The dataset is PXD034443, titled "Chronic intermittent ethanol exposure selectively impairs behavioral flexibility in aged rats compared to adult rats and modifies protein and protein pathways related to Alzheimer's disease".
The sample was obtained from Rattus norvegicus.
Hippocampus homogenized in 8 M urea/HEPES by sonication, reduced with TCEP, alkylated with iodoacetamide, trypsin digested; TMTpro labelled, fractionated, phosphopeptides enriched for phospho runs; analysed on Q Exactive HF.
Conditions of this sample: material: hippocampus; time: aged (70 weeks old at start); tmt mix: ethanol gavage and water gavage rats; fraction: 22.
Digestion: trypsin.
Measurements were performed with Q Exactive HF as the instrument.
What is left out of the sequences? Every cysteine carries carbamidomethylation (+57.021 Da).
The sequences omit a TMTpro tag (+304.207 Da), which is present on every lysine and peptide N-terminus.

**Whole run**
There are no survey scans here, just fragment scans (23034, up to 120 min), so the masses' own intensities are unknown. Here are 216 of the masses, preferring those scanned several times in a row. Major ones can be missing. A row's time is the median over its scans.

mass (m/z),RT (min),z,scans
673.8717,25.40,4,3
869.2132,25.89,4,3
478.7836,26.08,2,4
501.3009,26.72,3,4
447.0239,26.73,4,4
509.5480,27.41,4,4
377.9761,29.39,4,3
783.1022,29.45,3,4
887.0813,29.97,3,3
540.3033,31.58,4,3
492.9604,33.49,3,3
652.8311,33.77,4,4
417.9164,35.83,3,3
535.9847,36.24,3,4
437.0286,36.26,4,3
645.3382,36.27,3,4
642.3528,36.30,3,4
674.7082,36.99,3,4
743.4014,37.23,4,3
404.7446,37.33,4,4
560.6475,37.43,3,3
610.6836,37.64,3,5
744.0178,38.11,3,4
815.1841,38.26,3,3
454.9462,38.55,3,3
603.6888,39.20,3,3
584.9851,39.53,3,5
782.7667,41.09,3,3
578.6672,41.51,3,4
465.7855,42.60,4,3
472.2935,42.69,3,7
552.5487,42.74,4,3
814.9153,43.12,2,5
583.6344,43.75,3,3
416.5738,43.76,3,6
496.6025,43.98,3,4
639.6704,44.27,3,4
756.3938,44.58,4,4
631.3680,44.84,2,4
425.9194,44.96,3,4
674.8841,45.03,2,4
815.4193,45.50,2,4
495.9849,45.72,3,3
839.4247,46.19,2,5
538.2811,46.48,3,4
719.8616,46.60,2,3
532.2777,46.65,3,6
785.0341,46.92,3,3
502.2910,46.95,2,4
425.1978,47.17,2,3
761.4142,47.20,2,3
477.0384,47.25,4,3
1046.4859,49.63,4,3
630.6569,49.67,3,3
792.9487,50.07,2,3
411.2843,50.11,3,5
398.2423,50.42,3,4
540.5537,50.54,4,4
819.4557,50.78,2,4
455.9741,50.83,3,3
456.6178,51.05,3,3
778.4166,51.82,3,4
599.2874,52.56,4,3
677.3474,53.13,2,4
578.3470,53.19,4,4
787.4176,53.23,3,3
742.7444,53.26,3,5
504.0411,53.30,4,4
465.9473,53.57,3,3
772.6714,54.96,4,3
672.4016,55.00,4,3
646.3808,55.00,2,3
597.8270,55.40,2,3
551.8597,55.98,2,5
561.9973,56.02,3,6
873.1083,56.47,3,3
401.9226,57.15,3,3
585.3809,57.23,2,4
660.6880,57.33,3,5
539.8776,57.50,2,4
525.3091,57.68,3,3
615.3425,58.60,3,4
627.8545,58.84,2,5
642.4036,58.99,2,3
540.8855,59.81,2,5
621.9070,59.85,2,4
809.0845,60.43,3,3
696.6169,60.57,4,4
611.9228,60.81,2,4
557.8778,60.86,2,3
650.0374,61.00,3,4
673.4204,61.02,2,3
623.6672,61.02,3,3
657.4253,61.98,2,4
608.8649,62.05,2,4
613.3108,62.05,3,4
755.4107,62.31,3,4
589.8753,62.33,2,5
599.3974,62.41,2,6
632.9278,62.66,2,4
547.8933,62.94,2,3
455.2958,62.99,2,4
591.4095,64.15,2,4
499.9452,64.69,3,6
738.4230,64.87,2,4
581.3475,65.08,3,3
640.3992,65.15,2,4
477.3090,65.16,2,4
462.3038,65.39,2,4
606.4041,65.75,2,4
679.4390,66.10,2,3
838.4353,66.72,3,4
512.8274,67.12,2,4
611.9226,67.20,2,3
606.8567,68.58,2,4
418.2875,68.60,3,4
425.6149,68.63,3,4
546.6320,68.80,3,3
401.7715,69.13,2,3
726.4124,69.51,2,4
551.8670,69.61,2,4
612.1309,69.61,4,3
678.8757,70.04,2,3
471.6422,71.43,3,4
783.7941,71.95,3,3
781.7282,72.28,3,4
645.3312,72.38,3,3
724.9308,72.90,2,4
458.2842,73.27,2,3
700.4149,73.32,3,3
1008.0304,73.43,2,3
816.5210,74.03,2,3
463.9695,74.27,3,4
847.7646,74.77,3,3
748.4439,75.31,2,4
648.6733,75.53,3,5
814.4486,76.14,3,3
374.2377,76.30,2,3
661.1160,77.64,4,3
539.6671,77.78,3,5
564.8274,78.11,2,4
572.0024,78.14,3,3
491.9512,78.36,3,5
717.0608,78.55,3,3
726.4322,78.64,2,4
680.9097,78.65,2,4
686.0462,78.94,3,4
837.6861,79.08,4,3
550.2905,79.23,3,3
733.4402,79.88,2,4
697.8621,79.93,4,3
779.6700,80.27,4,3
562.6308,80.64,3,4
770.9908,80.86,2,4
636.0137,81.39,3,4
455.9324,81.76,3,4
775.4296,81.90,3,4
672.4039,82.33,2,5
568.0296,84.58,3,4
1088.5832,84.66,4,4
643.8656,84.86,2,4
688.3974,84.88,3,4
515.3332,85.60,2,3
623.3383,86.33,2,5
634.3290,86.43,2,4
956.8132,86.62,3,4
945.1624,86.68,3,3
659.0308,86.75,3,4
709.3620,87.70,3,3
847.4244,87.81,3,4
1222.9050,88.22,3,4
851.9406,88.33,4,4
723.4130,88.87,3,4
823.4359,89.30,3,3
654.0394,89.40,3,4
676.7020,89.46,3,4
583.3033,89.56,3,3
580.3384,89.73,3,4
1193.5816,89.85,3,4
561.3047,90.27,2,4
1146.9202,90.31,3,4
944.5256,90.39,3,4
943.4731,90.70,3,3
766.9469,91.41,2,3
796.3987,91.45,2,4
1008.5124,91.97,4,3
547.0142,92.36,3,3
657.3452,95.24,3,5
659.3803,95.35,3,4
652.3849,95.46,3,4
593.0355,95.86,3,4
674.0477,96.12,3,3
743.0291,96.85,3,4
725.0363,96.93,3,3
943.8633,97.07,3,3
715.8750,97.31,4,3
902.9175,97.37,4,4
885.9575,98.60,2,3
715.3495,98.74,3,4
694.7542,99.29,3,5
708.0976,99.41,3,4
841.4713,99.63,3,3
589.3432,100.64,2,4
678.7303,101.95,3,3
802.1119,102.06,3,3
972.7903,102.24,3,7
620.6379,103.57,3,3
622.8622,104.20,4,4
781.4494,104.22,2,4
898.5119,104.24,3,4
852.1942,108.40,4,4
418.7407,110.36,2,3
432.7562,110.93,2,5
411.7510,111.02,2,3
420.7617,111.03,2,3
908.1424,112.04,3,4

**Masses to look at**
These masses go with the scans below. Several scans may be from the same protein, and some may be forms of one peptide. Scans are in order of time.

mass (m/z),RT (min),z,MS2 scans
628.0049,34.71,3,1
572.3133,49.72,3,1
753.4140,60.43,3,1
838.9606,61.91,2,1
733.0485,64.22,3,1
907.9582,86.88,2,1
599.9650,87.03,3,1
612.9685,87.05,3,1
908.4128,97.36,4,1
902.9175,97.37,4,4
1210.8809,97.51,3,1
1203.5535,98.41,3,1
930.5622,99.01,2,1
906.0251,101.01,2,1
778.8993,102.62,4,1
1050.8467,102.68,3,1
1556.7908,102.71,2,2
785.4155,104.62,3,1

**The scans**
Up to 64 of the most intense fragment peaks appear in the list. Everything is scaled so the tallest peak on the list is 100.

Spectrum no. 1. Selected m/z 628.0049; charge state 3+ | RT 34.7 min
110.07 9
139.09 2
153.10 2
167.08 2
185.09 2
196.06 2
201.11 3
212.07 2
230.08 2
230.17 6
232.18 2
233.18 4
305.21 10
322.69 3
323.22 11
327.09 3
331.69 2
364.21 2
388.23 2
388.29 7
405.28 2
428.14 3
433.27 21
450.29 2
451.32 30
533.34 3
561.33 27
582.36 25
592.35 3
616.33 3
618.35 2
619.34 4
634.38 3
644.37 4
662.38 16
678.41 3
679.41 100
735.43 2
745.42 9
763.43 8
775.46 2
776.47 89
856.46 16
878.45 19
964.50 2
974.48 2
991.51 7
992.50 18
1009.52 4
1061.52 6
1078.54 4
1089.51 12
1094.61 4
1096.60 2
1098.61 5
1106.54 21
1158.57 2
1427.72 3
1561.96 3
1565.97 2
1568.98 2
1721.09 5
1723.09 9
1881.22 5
Annotated peaks: 451.32 = y1; 582.36 = y2; 679.41 = y3; 776.47 = y4; 433.27 = b1; 561.33 = b2; 662.38 = b3; 763.43 = b4; 878.45 = b5; 992.50 = b6; 1106.54 = b7; 331.69 = y3-NH3^2; 644.37 = b3-H2O; 745.42 = b4-H2O; 974.48 = b6-H2O; 1089.51 = b7-NH3; 405.28 = a1; 533.34 = a2; 634.38 = a3; 735.43 = a4; 964.50 = a6; 1078.54 = a7; 230.08 = int(DN); 305.21 = tag ion
Sequence: QQTTDNNPPMK - 0.99
From: Required for meiotic nuclear division 5 homolog A (Rmnd5a, A0ABK0M194)

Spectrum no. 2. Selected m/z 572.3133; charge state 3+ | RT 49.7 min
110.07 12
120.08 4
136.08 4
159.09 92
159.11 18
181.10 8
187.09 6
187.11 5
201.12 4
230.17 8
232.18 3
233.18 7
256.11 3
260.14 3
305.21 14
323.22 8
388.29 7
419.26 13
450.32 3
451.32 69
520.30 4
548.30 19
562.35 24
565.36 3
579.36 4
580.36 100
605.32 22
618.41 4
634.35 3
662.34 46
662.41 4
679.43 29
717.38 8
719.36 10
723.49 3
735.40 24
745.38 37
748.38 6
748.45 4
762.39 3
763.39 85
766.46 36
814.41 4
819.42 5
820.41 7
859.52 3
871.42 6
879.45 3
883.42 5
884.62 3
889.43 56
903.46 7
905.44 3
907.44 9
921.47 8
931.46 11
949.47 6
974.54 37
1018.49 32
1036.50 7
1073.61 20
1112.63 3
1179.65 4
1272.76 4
Annotated peaks: 451.32 = y1; 580.36 = y2; 679.43 = y3; 766.46 = y4; 419.26 = b1; 548.30 = b2; 605.32 = b3; 662.34 = b4; 763.39 = b5; 949.47 = b6; 1036.50 = b7; 562.35 = y2-H2O; 748.45 = y4-H2O; 745.38 = b5-H2O; 931.46 = b6-H2O; 1018.49 = b7-H2O; 520.30 = a2; 634.35 = a4; 735.40 = a5; 921.47 = a6; 159.11 = int(SV-CO); 187.11 = int(SV); 159.09 = imm(W); 305.21 = tag ion
Sequence: NEGGTWSVEK - 0.99
From: Methanethiol oxidase (Selenbp1, Q8VIF7)

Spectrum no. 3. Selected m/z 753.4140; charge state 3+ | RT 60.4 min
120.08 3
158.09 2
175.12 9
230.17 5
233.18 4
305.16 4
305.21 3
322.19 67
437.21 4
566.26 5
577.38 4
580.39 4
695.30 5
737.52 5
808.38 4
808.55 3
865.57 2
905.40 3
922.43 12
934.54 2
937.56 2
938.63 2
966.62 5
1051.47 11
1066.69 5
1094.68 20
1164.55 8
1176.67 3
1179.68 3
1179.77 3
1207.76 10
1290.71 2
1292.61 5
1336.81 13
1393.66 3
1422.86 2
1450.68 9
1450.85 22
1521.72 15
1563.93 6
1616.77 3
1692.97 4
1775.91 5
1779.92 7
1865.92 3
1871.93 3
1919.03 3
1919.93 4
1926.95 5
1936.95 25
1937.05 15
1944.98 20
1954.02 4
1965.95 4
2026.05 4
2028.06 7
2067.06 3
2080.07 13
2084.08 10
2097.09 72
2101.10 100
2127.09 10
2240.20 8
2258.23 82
Annotated peaks: 175.12 = y1; 322.19 = y2; 437.21 = y3; 566.26 = y4; 695.30 = y5; 808.38 = y6; 922.43 = y7; 1051.47 = y8; 1164.55 = y9; 1292.61 = y10; 1393.66 = y11; 1450.68 = y12; 1521.72 = y13; 737.52 = b1; 808.55 = b2; 865.57 = b3; 966.62 = b4; 1094.68 = b5; 1207.76 = b6; 1336.81 = b7; 1450.85 = b8; 1563.93 = b9; 1692.97 = b10; 1937.05 = b12; 158.09 = y1-NH3; 305.16 = y2-NH3; 905.40 = y7-NH3; 1919.03 = b12-H2O; 938.63 = a4; 1066.69 = a5; 1179.77 = a6; 1422.86 = a8; 2258.23 = p; 120.08 = imm(F); 305.21 = tag ion
Sequence: KAGTQIENIEEDFR - 0.99
From: Alpha-actinin-1 (Actn1, Q9Z1P2)

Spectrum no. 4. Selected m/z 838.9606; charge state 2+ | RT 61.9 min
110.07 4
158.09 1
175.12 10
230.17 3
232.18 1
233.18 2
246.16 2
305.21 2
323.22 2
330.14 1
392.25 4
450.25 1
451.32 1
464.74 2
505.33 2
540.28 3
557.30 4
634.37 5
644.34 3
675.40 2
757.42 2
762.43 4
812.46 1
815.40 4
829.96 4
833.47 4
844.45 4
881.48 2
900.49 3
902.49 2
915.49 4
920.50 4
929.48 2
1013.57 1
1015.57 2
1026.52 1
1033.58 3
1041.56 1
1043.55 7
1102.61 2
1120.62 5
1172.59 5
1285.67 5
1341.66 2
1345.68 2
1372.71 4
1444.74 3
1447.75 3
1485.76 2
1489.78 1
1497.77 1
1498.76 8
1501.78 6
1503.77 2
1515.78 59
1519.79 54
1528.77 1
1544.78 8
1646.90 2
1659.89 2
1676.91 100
Annotated peaks: 175.12 = y1; 557.30 = y5; 644.34 = y6; 757.42 = y7; 844.45 = y8; 915.49 = y9; 1043.55 = y10; 1172.59 = y11; 1285.67 = y12; 392.25 = b1; 505.33 = b2; 634.37 = b3; 762.43 = b4; 833.47 = b5; 920.50 = b6; 1033.58 = b7; 1120.62 = b8; 158.09 = y1-NH3; 330.14 = y3-NH3; 540.28 = y5-NH3; 1026.52 = y10-NH3; 902.49 = b6-H2O; 1015.57 = b7-H2O; 1102.61 = b8-H2O; 1485.76 = b12-NH3; 829.96 = p-H2O^2; 1676.91 = p; 305.21 = tag ion
Sequence: SLEQASLSPLGDR - 0.99
From: Interactor protein for cytohesin exchange factors 1 (Ipcef1, Q80VL0)

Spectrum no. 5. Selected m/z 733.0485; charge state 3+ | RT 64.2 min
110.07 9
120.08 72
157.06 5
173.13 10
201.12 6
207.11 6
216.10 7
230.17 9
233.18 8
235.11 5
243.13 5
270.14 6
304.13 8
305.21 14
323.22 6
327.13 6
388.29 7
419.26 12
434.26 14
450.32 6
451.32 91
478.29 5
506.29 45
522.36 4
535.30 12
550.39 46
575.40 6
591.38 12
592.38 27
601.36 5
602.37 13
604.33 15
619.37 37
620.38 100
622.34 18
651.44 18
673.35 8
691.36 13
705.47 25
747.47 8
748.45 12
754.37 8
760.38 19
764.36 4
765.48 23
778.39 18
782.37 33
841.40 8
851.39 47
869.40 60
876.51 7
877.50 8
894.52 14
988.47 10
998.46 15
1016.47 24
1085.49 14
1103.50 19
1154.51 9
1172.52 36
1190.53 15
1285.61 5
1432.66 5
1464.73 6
Annotated peaks: 451.32 = y1; 550.39 = y2; 651.44 = y3; 765.48 = y4; 894.52 = y5; 434.26 = b1; 535.30 = b2; 622.34 = b3; 782.37 = b4; 869.40 = b5; 1016.47 = b6; 1103.50 = b7; 1190.53 = b8; 1432.66 = b10; 747.47 = y4-H2O; 748.45 = y4-NH3; 876.51 = y5-H2O; 877.50 = y5-NH3; 604.33 = b3-H2O; 764.36 = b4-H2O; 851.39 = b5-H2O; 998.46 = b6-H2O; 1085.49 = b7-H2O; 1172.52 = b8-H2O; 1285.61 = b9-H2O; 754.37 = a4; 841.40 = a5; 988.47 = a6; 173.13 = int(SL-CO); 201.12 = int(SL); 207.11 = int(SF-CO); 216.10 = int(NT); 235.11 = int(SF); 243.13 = int(LE); 120.08 = imm(F); 305.21 = tag ion
Sequence: ETSCSFSSLENTVK - 0.99
From: Interactor protein for cytohesin exchange factors 1 (Ipcef1, Q80VL0)

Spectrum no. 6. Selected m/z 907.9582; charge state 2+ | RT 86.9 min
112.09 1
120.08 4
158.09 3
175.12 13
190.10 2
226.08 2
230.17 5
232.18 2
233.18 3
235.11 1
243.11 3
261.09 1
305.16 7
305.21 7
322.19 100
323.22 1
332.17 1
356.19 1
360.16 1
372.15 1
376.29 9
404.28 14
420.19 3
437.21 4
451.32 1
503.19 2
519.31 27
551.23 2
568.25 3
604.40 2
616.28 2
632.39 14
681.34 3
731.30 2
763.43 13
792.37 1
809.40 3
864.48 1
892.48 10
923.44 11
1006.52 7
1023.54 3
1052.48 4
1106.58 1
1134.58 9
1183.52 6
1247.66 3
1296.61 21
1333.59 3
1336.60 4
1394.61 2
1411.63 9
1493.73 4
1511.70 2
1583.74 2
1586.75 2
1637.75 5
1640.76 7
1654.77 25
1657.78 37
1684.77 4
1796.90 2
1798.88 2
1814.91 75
Annotated peaks: 175.12 = y1; 322.19 = y2; 437.21 = y3; 568.25 = y4; 681.34 = y5; 809.40 = y6; 923.44 = y7; 1052.48 = y8; 1183.52 = y9; 1296.61 = y10; 1411.63 = y11; 404.28 = b1; 519.31 = b2; 632.39 = b3; 763.43 = b4; 892.48 = b5; 1006.52 = b6; 1134.58 = b7; 1247.66 = b8; 1493.73 = b10; 158.09 = y1-NH3; 305.16 = y2-NH3; 420.19 = y3-NH3; 551.23 = y4-NH3; 792.37 = y6-NH3; 1394.61 = y11-NH3; 376.29 = a1; 604.40 = a3; 864.48 = a5; 1106.58 = a7; 1814.91 = p; 243.11 = int(NQ); 261.09 = int(ME); 356.19 = int(NQI); 360.16 = int(DIM); 372.15 = int(ENQ); 503.19 = int(MENQ); 112.09 = imm(R-NH3); 120.08 = imm(F); 305.21 = tag ion
Sequence: VDIMENQIMDFR - 0.99
From: Glutathione S-transferase Mu 5 (Gstm5, Q9Z1B2)

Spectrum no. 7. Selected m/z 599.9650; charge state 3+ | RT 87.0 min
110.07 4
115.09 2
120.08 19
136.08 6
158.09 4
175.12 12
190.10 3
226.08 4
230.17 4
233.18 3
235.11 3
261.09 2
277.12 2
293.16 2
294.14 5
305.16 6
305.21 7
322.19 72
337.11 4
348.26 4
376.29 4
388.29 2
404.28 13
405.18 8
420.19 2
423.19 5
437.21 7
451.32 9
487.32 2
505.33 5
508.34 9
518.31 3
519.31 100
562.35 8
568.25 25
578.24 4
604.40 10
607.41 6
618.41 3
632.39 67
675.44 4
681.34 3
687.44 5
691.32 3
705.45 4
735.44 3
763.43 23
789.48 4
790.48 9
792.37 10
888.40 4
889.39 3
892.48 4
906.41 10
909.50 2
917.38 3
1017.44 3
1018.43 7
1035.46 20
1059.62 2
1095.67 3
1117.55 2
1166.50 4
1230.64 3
Annotated peaks: 175.12 = y1; 322.19 = y2; 437.21 = y3; 568.25 = y4; 681.34 = y5; 906.41 = y7; 1035.46 = y8; 1166.50 = y9; 404.28 = b1; 519.31 = b2; 632.39 = b3; 763.43 = b4; 892.48 = b5; 1117.55 = b7; 1230.64 = b8; 158.09 = y1-NH3; 305.16 = y2-NH3; 420.19 = y3-NH3; 792.37 = y6-NH3; 888.40 = y7-H2O; 889.39 = y7-NH3; 1017.44 = y8-H2O; 1018.43 = y8-NH3; 376.29 = a1; 604.40 = a3; 735.44 = a4; 226.08 = int(N(-nh3)Q); 261.09 = int(ME); 120.08 = imm(F); 305.21 = tag ion
Sequence: VDIMEN(-nh3)QIMDFR - 0.45; else VDIMENQ(-nh3)IMDFR - 0.30; else other - 0.25
From: Glutathione S-transferase Mu 5 (Gstm5, Q9Z1B2), if the peptide is right

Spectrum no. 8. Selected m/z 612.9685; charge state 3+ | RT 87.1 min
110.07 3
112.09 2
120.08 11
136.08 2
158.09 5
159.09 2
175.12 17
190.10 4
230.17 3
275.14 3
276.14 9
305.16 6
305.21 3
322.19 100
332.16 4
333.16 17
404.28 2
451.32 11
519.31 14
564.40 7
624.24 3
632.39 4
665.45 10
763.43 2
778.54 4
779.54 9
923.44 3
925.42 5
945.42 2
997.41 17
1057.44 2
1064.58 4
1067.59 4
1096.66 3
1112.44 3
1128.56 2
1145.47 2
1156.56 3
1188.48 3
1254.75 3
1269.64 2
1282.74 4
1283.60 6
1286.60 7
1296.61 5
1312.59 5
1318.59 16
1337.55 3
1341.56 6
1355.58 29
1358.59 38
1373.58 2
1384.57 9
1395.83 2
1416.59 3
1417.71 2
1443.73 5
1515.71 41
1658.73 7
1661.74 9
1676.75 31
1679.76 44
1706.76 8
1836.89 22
Relative to scan 6, the neutral mass is about 21.98 Da heavier. The peaks in common include scan 6's b1, b2, b3, b4, y1, y2 and y7. Moved by the same mass: scan 6's b7 to 1156.56, b8 to 1269.64, b10 to 1515.71, y10 to 1318.59.
Annotated peaks: 175.12 = y1; 322.19 = y2; 923.44 = y7; 1318.59 = y10; 404.28 = b1; 519.31 = b2; 632.39 = b3; 763.43 = b4; 1156.56 = b7; 1269.64 = b8; 1515.71 = b10; 158.09 = y1-NH3; 305.16 = y2-NH3; 1057.44 = y8-NH3; 1188.48 = y9-NH3; 1416.59 = y11-NH3; 1128.56 = a7; 1836.89 = p; 112.09 = imm(R-NH3); 120.08 = imm(F); 305.21 = tag ion
Sequence: VDIMENQIMDFR with a sodium ion in place of a proton (+21.982 Da) (unlocalised) - 0.90
From: Glutathione S-transferase Mu 5 (Gstm5, Q9Z1B2)

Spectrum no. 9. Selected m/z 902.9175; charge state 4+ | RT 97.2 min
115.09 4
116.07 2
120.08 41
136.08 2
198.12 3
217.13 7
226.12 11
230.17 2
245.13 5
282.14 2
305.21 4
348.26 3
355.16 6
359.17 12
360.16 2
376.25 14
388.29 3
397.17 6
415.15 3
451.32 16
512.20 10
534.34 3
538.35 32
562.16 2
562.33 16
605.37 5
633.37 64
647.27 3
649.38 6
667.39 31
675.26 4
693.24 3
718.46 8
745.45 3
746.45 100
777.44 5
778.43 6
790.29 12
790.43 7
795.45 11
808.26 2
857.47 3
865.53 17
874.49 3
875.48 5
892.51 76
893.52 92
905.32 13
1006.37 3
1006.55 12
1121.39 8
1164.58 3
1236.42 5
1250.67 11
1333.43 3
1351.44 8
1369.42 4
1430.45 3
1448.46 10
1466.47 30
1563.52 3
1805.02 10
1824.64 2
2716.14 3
Annotated peaks: 451.32 = y1; 538.35 = y2; 667.39 = y3; 795.45 = y4; 892.51 = y5; 1006.55 = y6; 1250.67 = y8; 2716.14 = y21; 376.25 = b1; 562.33 = b2; 633.37 = b3; 746.45 = b4; 893.52 = b5; 649.38 = y3-H2O; 777.44 = y4-H2O; 778.43 = y4-NH3; 874.49 = y5-H2O; 875.48 = y5-NH3; 348.26 = a1; 534.34 = a2; 605.37 = a3; 718.46 = a4; 865.53 = a5; 198.12 = int(PQ-CO); 217.13 = int(FP-CO); 226.12 = int(PQ); 245.13 = int(FP); 282.14 = int(PPS); 355.16 = int(PQE); 359.17 = int(PFN); 360.16 = int(DPF); 397.17 = int(PPSD); 415.15 = int(PSDD); 512.20 = int(PPSDD); 675.26 = int(PPSDDY); 693.24 = int(PSDDYD); 120.08 = imm(F); 136.08 = imm(Y); 305.21 = tag ion
Sequence: AWALFPPSDDYDDTDDDDPFNPQESK - 0.90
From: Protein tweety homolog 1 (Ttyh1, P0C5X8)

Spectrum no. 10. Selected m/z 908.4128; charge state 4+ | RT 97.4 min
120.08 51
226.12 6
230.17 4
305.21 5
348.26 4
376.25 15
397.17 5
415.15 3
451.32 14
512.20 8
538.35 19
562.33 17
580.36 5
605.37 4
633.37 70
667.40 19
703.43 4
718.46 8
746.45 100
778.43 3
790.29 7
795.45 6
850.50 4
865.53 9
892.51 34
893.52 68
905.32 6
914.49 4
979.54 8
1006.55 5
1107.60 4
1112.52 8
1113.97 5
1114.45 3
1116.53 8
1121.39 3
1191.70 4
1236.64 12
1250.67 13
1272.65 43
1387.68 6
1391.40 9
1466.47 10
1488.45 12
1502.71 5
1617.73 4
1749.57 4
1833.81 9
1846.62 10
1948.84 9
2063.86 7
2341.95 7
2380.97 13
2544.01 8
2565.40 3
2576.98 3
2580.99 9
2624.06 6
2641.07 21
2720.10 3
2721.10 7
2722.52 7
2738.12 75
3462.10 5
Relative to scan 9, this peptide measures about 21.98 Da heavier. Recurring here: scan 9's b5, y1, y2, y3, y4, y5, y6 and y8. Moved by the same mass: scan 9's y21 to 2738.12.
Annotated peaks: 451.32 = y1; 538.35 = y2; 667.40 = y3; 795.45 = y4; 892.51 = y5; 1006.55 = y6; 1250.67 = y8; 1502.71 = y10; 1617.73 = y11; 1833.81 = y13; 1948.84 = y14; 2063.86 = y15; 1113.97 = y16^2; 2341.95 = y17; 2544.01 = y19; 2641.07 = y20; 2738.12 = y21; 376.25 = b1; 562.33 = b2; 633.37 = b3; 746.45 = b4; 893.52 = b5; 2380.97 = b18; 778.43 = y4-NH3; 2624.06 = y20-NH3; 2720.10 = y21-H2O; 2721.10 = b21-H2O; 348.26 = a1; 605.37 = a3; 718.46 = a4; 865.53 = a5; 226.12 = int(PQ); 397.17 = int(PPSD); 415.15 = int(PSDD); 512.20 = int(PPSDD); 120.08 = imm(F); 305.21 = tag ion
Sequence: AWALFPPSDDYDDTDDDDPFNPQESK, carrying a sodium ion in place of a proton (+21.982 Da) at an undetermined site - 0.90
From: Protein tweety homolog 1 (Ttyh1, P0C5X8)

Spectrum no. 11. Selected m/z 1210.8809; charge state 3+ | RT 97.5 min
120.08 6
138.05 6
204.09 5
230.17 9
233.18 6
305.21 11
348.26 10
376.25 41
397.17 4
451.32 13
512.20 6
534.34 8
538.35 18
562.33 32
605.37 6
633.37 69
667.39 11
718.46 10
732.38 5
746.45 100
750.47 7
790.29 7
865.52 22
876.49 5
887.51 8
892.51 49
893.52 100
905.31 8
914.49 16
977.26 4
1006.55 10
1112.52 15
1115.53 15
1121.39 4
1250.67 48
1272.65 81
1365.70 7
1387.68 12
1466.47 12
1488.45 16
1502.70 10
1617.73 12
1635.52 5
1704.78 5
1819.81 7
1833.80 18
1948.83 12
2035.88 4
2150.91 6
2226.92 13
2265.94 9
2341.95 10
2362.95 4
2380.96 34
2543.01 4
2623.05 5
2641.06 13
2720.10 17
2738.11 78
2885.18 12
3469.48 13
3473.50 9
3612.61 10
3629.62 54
Same neutral mass as scan 10, at another charge and at about the same time. A modification may sit on another residue here, which would move the fragments between the two sites. Shared peaks include scan 10's y5, y6, y8, y13, y14, y17, y20 and y21.
Annotated peaks: 451.32 = y1; 538.35 = y2; 667.39 = y3; 892.51 = y5; 1006.55 = y6; 1250.67 = y8; 1365.70 = y9; 1833.80 = y13; 1948.83 = y14; 2226.92 = y16; 2341.95 = y17; 2641.06 = y20; 2738.11 = y21; 2885.18 = y22; 376.25 = b1; 562.33 = b2; 633.37 = b3; 746.45 = b4; 893.52 = b5; 2035.88 = b15; 2150.91 = b16; 2265.94 = b17; 2380.96 = b18; 2623.05 = y20-H2O; 2720.10 = y21-H2O; 2362.95 = b18-H2O; 348.26 = a1; 534.34 = a2; 605.37 = a3; 718.46 = a4; 865.52 = a5; 397.17 = int(PPSD); 512.20 = int(PPSDD); 120.08 = imm(F); 305.21 = tag ion
Sequence: AWALFPPSDDYDDTDDDDPFNPQESK, carrying a sodium ion in place of a proton (+21.982 Da) at an undetermined site - 0.90
From: Protein tweety homolog 1 (Ttyh1, P0C5X8)

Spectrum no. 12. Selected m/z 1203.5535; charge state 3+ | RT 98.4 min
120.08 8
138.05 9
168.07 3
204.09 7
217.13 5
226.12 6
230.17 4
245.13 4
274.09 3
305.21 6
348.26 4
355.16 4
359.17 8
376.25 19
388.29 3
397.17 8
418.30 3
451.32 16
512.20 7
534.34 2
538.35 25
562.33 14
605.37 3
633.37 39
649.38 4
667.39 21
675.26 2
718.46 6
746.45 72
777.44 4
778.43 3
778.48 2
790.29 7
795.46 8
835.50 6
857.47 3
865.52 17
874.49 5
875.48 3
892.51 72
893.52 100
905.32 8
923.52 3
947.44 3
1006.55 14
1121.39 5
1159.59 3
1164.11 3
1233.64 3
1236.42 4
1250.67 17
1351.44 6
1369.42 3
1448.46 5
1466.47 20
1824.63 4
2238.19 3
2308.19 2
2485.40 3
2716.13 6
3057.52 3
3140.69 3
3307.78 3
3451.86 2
The same neutral mass as scan 9, at another charge. Shared peaks include scan 9's y1, y2, y3, y4, y5, y6, y8 and y21.
Annotated peaks: 451.32 = y1; 538.35 = y2; 667.39 = y3; 795.46 = y4; 892.51 = y5; 1006.55 = y6; 1250.67 = y8; 2716.13 = y21; 376.25 = b1; 562.33 = b2; 633.37 = b3; 746.45 = b4; 893.52 = b5; 649.38 = y3-H2O; 777.44 = y4-H2O; 778.43 = y4-NH3; 874.49 = y5-H2O; 875.48 = y5-NH3; 1233.64 = y8-NH3; 348.26 = a1; 534.34 = a2; 605.37 = a3; 718.46 = a4; 865.52 = a5; 217.13 = int(FP-CO); 226.12 = int(PQ); 245.13 = int(FP); 355.16 = int(PQE); 359.17 = int(PFN); 397.17 = int(PPSD); 512.20 = int(PPSDD); 675.26 = int(PPSDDY); 120.08 = imm(F); 305.21 = tag ion
Sequence: AWALFPPSDDYDDTDDDDPFNPQESK - 0.90
From: Protein tweety homolog 1 (Ttyh1, P0C5X8)

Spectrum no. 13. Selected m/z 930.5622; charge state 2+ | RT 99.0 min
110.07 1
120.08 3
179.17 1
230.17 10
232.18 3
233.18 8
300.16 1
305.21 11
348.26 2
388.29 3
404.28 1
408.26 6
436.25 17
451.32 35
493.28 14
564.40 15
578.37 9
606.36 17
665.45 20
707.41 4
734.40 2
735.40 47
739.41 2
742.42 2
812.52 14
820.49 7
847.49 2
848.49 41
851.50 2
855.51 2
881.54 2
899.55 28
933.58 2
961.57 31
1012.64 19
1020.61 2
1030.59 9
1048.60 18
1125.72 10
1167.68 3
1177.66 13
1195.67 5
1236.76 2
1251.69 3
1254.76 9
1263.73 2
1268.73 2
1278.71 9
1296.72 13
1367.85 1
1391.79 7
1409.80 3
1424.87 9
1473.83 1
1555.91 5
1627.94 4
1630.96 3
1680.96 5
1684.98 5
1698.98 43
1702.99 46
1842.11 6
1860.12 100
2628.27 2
Annotated peaks: 451.32 = y1; 564.40 = y2; 665.45 = y3; 812.52 = y4; 899.55 = y5; 1012.64 = y6; 1125.72 = y7; 1254.76 = y8; 1367.85 = y9; 1424.87 = y10; 436.25 = b1; 493.28 = b2; 606.36 = b3; 735.40 = b4; 848.49 = b5; 961.57 = b6; 1048.60 = b7; 1195.67 = b8; 1296.72 = b9; 1409.80 = b10; 881.54 = y5-H2O; 1236.76 = y8-H2O; 1030.59 = b7-H2O; 1177.66 = b8-H2O; 1278.71 = b9-H2O; 1391.79 = b10-H2O; 408.26 = a1; 578.37 = a3; 707.41 = a4; 820.49 = a5; 933.58 = a6; 1020.61 = a7; 1167.68 = a8; 1860.12 = p; 300.16 = int(GIE); 120.08 = imm(F); 305.21 = tag ion
Sequence: MGIEILSFTIK - 0.99
From: Flotillin-2 (Flot2, Q9Z2S9)

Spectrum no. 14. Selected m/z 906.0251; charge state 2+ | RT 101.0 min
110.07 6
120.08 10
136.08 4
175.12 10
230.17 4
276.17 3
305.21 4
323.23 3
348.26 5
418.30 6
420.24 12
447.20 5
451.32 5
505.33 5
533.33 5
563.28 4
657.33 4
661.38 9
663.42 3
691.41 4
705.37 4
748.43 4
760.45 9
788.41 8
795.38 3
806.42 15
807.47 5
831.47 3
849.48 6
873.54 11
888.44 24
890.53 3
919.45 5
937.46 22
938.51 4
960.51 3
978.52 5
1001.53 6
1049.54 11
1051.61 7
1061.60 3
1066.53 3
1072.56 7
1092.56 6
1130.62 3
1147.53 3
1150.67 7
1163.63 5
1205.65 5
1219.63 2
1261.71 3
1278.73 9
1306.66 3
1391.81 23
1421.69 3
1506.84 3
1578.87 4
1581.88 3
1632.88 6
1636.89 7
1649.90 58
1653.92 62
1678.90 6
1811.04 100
Annotated peaks: 175.12 = y1; 663.42 = y5; 807.47 = y7; 938.51 = y8; 1150.67 = y10; 1278.73 = y11; 1391.81 = y12; 420.24 = b1; 533.33 = b2; 661.38 = b3; 760.45 = b4; 873.54 = b5; 1061.60 = b7; 1261.71 = b9; 1130.62 = b8-H2O; 505.33 = a2; 1811.04 = p; 136.08 = imm(Y); 305.21 = tag ion
Sequence: DIQVLMGSLVYLR - 0.99
From: Required for meiotic nuclear division 5 homolog A (Rmnd5a, A0ABK0M194)

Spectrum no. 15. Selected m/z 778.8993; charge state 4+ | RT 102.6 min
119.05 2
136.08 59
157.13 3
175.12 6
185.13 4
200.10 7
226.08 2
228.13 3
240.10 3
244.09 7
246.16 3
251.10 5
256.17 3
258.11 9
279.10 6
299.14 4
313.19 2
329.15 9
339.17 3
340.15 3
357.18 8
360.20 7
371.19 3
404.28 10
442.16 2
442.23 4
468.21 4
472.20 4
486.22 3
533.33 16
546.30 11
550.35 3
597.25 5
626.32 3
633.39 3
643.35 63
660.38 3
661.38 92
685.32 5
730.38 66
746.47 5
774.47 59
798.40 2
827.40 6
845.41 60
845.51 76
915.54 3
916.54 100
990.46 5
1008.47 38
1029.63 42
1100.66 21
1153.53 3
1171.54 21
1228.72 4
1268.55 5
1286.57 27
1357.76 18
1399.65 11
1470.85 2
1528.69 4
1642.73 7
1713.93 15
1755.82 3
Annotated peaks: 175.12 = y1; 246.16 = y2; 360.20 = y3; 546.30 = y5; 643.35 = y6; 730.38 = y7; 845.41 = y8; 1008.47 = y9; 1171.54 = y10; 1286.57 = y11; 1399.65 = y12; 1528.69 = y13; 1642.73 = y14; 1755.82 = y15; 404.28 = b1; 533.33 = b2; 661.38 = b3; 774.47 = b4; 845.51 = b5; 916.54 = b6; 1029.63 = b7; 1100.66 = b8; 1228.72 = b9; 1357.76 = b10; 1470.85 = b11; 1713.93 = b13; 626.32 = y6-NH3; 827.40 = y8-H2O; 990.46 = y9-H2O; 1153.53 = y10-H2O; 1268.55 = y11-H2O; 633.39 = a3; 746.47 = a4; 157.13 = int(IA-CO); 185.13 = int(IA); 200.10 = int(AQ); 226.08 = int(NE-H2O); 228.13 = int(LN); 240.10 = int(EQ-H2O); 244.09 = int(NE); 251.10 = int(DY-CO); 256.17 = int(IAA); 258.11 = int(EQ); 279.10 = int(DY); 313.19 = int(QIA); 329.15 = int(AQE); 339.17 = int(ELN-H2O); 357.18 = int(ELN); 371.19 = int(EQI); 442.16 = int(DYY); 442.23 = int(EQIA); 472.20 = int(NELD); 486.22 = int(ELNE); 136.08 = imm(Y)
Sequence: VEQIAAIAQELNELDYYDSPSVNAR - 0.99
From: Alpha-actinin-1 (Actn1, Q9Z1P2)

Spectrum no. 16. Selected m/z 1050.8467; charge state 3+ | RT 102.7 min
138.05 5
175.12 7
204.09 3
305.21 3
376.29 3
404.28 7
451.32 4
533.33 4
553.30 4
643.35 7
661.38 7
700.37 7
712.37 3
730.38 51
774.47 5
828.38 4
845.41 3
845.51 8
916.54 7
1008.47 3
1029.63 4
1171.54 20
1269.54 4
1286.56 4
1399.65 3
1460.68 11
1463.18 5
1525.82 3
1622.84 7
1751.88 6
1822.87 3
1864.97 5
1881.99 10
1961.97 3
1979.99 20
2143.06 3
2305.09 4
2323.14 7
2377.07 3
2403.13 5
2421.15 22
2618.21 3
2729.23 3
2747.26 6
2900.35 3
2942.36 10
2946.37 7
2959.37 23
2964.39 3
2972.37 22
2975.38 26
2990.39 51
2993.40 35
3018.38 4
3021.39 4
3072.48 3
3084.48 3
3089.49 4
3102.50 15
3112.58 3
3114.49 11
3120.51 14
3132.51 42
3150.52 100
Compared with scan 15, the neutral mass is about 37.95 Da heavier. The peaks in common include that scan's y1, y6, y7, y8, y9, y10, y11 and y12. Moved by the same mass: scan 15's b13 to 1751.88.
Annotated peaks: 175.12 = y1; 643.35 = y6; 730.38 = y7; 845.41 = y8; 1008.47 = y9; 1171.54 = y10; 1286.56 = y11; 1399.65 = y12; 2377.07 = y21; 2618.21 = y23; 2747.26 = y24; 404.28 = b1; 533.33 = b2; 661.38 = b3; 774.47 = b4; 845.51 = b5; 916.54 = b6; 1029.63 = b7; 1622.84 = b12; 1751.88 = b13; 1864.97 = b14; 1979.99 = b15; 2143.06 = b16; 2421.15 = b18; 712.37 = y7-H2O; 828.38 = y8-NH3; 1269.54 = y11-NH3; 2729.23 = y24-H2O; 1961.97 = b15-H2O; 2403.13 = b18-H2O; 2959.37 = b24-NH3; 376.29 = a1; 3150.52 = p; 305.21 = tag ion
Sequence: VEQIAAIAQELNELDYYDSPSVNAR plus a calcium ion in place of two protons (+37.947 Da), site not determined - 0.90
From: Alpha-actinin-1 (Actn1, Q9Z1P2)

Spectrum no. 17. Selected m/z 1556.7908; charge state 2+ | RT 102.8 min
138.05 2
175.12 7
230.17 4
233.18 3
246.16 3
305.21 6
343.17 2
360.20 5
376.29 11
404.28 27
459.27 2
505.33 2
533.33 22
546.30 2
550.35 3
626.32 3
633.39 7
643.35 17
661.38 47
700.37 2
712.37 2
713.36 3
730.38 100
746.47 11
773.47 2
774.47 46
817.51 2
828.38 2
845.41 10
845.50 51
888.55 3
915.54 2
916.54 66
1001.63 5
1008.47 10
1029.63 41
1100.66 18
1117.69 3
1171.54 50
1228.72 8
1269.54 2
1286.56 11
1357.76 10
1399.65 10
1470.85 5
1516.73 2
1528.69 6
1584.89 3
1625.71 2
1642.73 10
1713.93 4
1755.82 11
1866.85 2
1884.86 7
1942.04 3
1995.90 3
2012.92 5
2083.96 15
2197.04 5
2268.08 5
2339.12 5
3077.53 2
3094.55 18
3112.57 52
The same neutral mass as scan 15, in a different charge state and at about the same time. Shared peaks include that scan's y8, y9, y10, y11, y12, y13, y14 and y15.
Annotated peaks: 175.12 = y1; 246.16 = y2; 360.20 = y3; 459.27 = y4; 546.30 = y5; 643.35 = y6; 730.38 = y7; 845.41 = y8; 1008.47 = y9; 1171.54 = y10; 1286.56 = y11; 1399.65 = y12; 1528.69 = y13; 1642.73 = y14; 1755.82 = y15; 1884.86 = y16; 2012.92 = y17; 2083.96 = y18; 2197.04 = y19; 2268.08 = y20; 2339.12 = y21; 404.28 = b1; 533.33 = b2; 661.38 = b3; 774.47 = b4; 845.50 = b5; 916.54 = b6; 1029.63 = b7; 1100.66 = b8; 1228.72 = b9; 1357.76 = b10; 1470.85 = b11; 1584.89 = b12; 1713.93 = b13; 1942.04 = b15; 343.17 = y3-NH3; 626.32 = y6-NH3; 712.37 = y7-H2O; 713.36 = y7-NH3; 828.38 = y8-NH3; 1269.54 = y11-NH3; 1625.71 = y14-NH3; 1866.85 = y16-H2O; 1995.90 = y17-NH3; 376.29 = a1; 505.33 = a2; 633.39 = a3; 746.47 = a4; 817.51 = a5; 888.55 = a6; 1001.63 = a7; 3112.57 = p; 305.21 = tag ion
Sequence: VEQIAAIAQELNELDYYDSPSVNAR - 0.99
From: Alpha-actinin-1 (Actn1, Q9Z1P2)

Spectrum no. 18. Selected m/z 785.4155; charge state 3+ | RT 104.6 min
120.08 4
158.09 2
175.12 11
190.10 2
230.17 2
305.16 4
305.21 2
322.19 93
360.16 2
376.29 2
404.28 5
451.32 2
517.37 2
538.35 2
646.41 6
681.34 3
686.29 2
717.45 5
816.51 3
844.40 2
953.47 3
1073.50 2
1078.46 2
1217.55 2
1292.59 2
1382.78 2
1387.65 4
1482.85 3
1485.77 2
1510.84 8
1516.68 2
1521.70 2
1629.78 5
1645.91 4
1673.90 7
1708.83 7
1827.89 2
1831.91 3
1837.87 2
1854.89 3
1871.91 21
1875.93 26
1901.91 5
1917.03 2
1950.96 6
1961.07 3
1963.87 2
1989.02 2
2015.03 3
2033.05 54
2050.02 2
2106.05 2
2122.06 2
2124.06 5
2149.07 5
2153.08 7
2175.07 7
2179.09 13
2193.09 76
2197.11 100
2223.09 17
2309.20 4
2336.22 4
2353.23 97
Annotated peaks: -
Sequence: unidentified

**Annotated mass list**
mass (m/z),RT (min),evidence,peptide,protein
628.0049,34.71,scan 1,QQTTDNNPPMK,Rmnd5a
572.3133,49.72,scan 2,NEGGTWSVEK,Selenbp1
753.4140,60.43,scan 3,KAGTQIENIEEDFR,Actn1
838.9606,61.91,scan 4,SLEQASLSPLGDR,Ipcef1
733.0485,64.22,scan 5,ETSCSFSSLENTVK,Ipcef1
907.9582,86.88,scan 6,VDIMENQIMDFR,Gstm5
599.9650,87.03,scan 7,VDIMEN(-nh3)QIMDFR (only a guess),"Gstm5, if the peptide is right"
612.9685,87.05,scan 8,VDIMENQIMDFR with a sodium ion in place of a proton (+21.982 Da) (unlocalised),Gstm5
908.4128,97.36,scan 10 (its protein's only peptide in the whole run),"AWALFPPSDDYDDTDDDDPFNPQESK plus a sodium ion in place of a proton (+21.982 Da), site not determined",Ttyh1 (rests on one peptide)
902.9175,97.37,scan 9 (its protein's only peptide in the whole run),AWALFPPSDDYDDTDDDDPFNPQESK,Ttyh1 (rests on one peptide)
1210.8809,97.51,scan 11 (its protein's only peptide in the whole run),AWALFPPSDDYDDTDDDDPFNPQESK + a sodium ion in place of a proton (+21.982 Da) (site open),Ttyh1 (rests on one peptide)
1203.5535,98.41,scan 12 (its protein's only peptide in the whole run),AWALFPPSDDYDDTDDDDPFNPQESK,Ttyh1 (rests on one peptide)
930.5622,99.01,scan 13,MGIEILSFTIK,Flot2
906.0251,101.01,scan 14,DIQVLMGSLVYLR,Rmnd5a
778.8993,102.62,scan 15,VEQIAAIAQELNELDYYDSPSVNAR,Actn1
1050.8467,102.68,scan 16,VEQIAAIAQELNELDYYDSPSVNAR with a calcium ion in place of two protons (+37.947 Da); the site is not settled,Actn1
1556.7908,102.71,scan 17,VEQIAAIAQELNELDYYDSPSVNAR,Actn1
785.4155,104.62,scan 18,unknown,-

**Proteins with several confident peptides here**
- Scans 1 and 14: 2 peptides of Required for meiotic nuclear division 5 homolog A (Rmnd5a, A0ABK0M194). These scans cover residues 230-242 and 341-351 of its 391 residues.
- Scans 3, 15, 16 and 17: 2 peptides of Alpha-actinin-1 (Actn1, Q9Z1P2). These scans cover residues 47-60 and 451-475 of its 892 residues.
- Scans 4 and 5: 2 peptides of Interactor protein for cytohesin exchange factors 1 (Ipcef1, Q80VL0). These scans cover residues 165-178 and 292-304 of its 406 residues.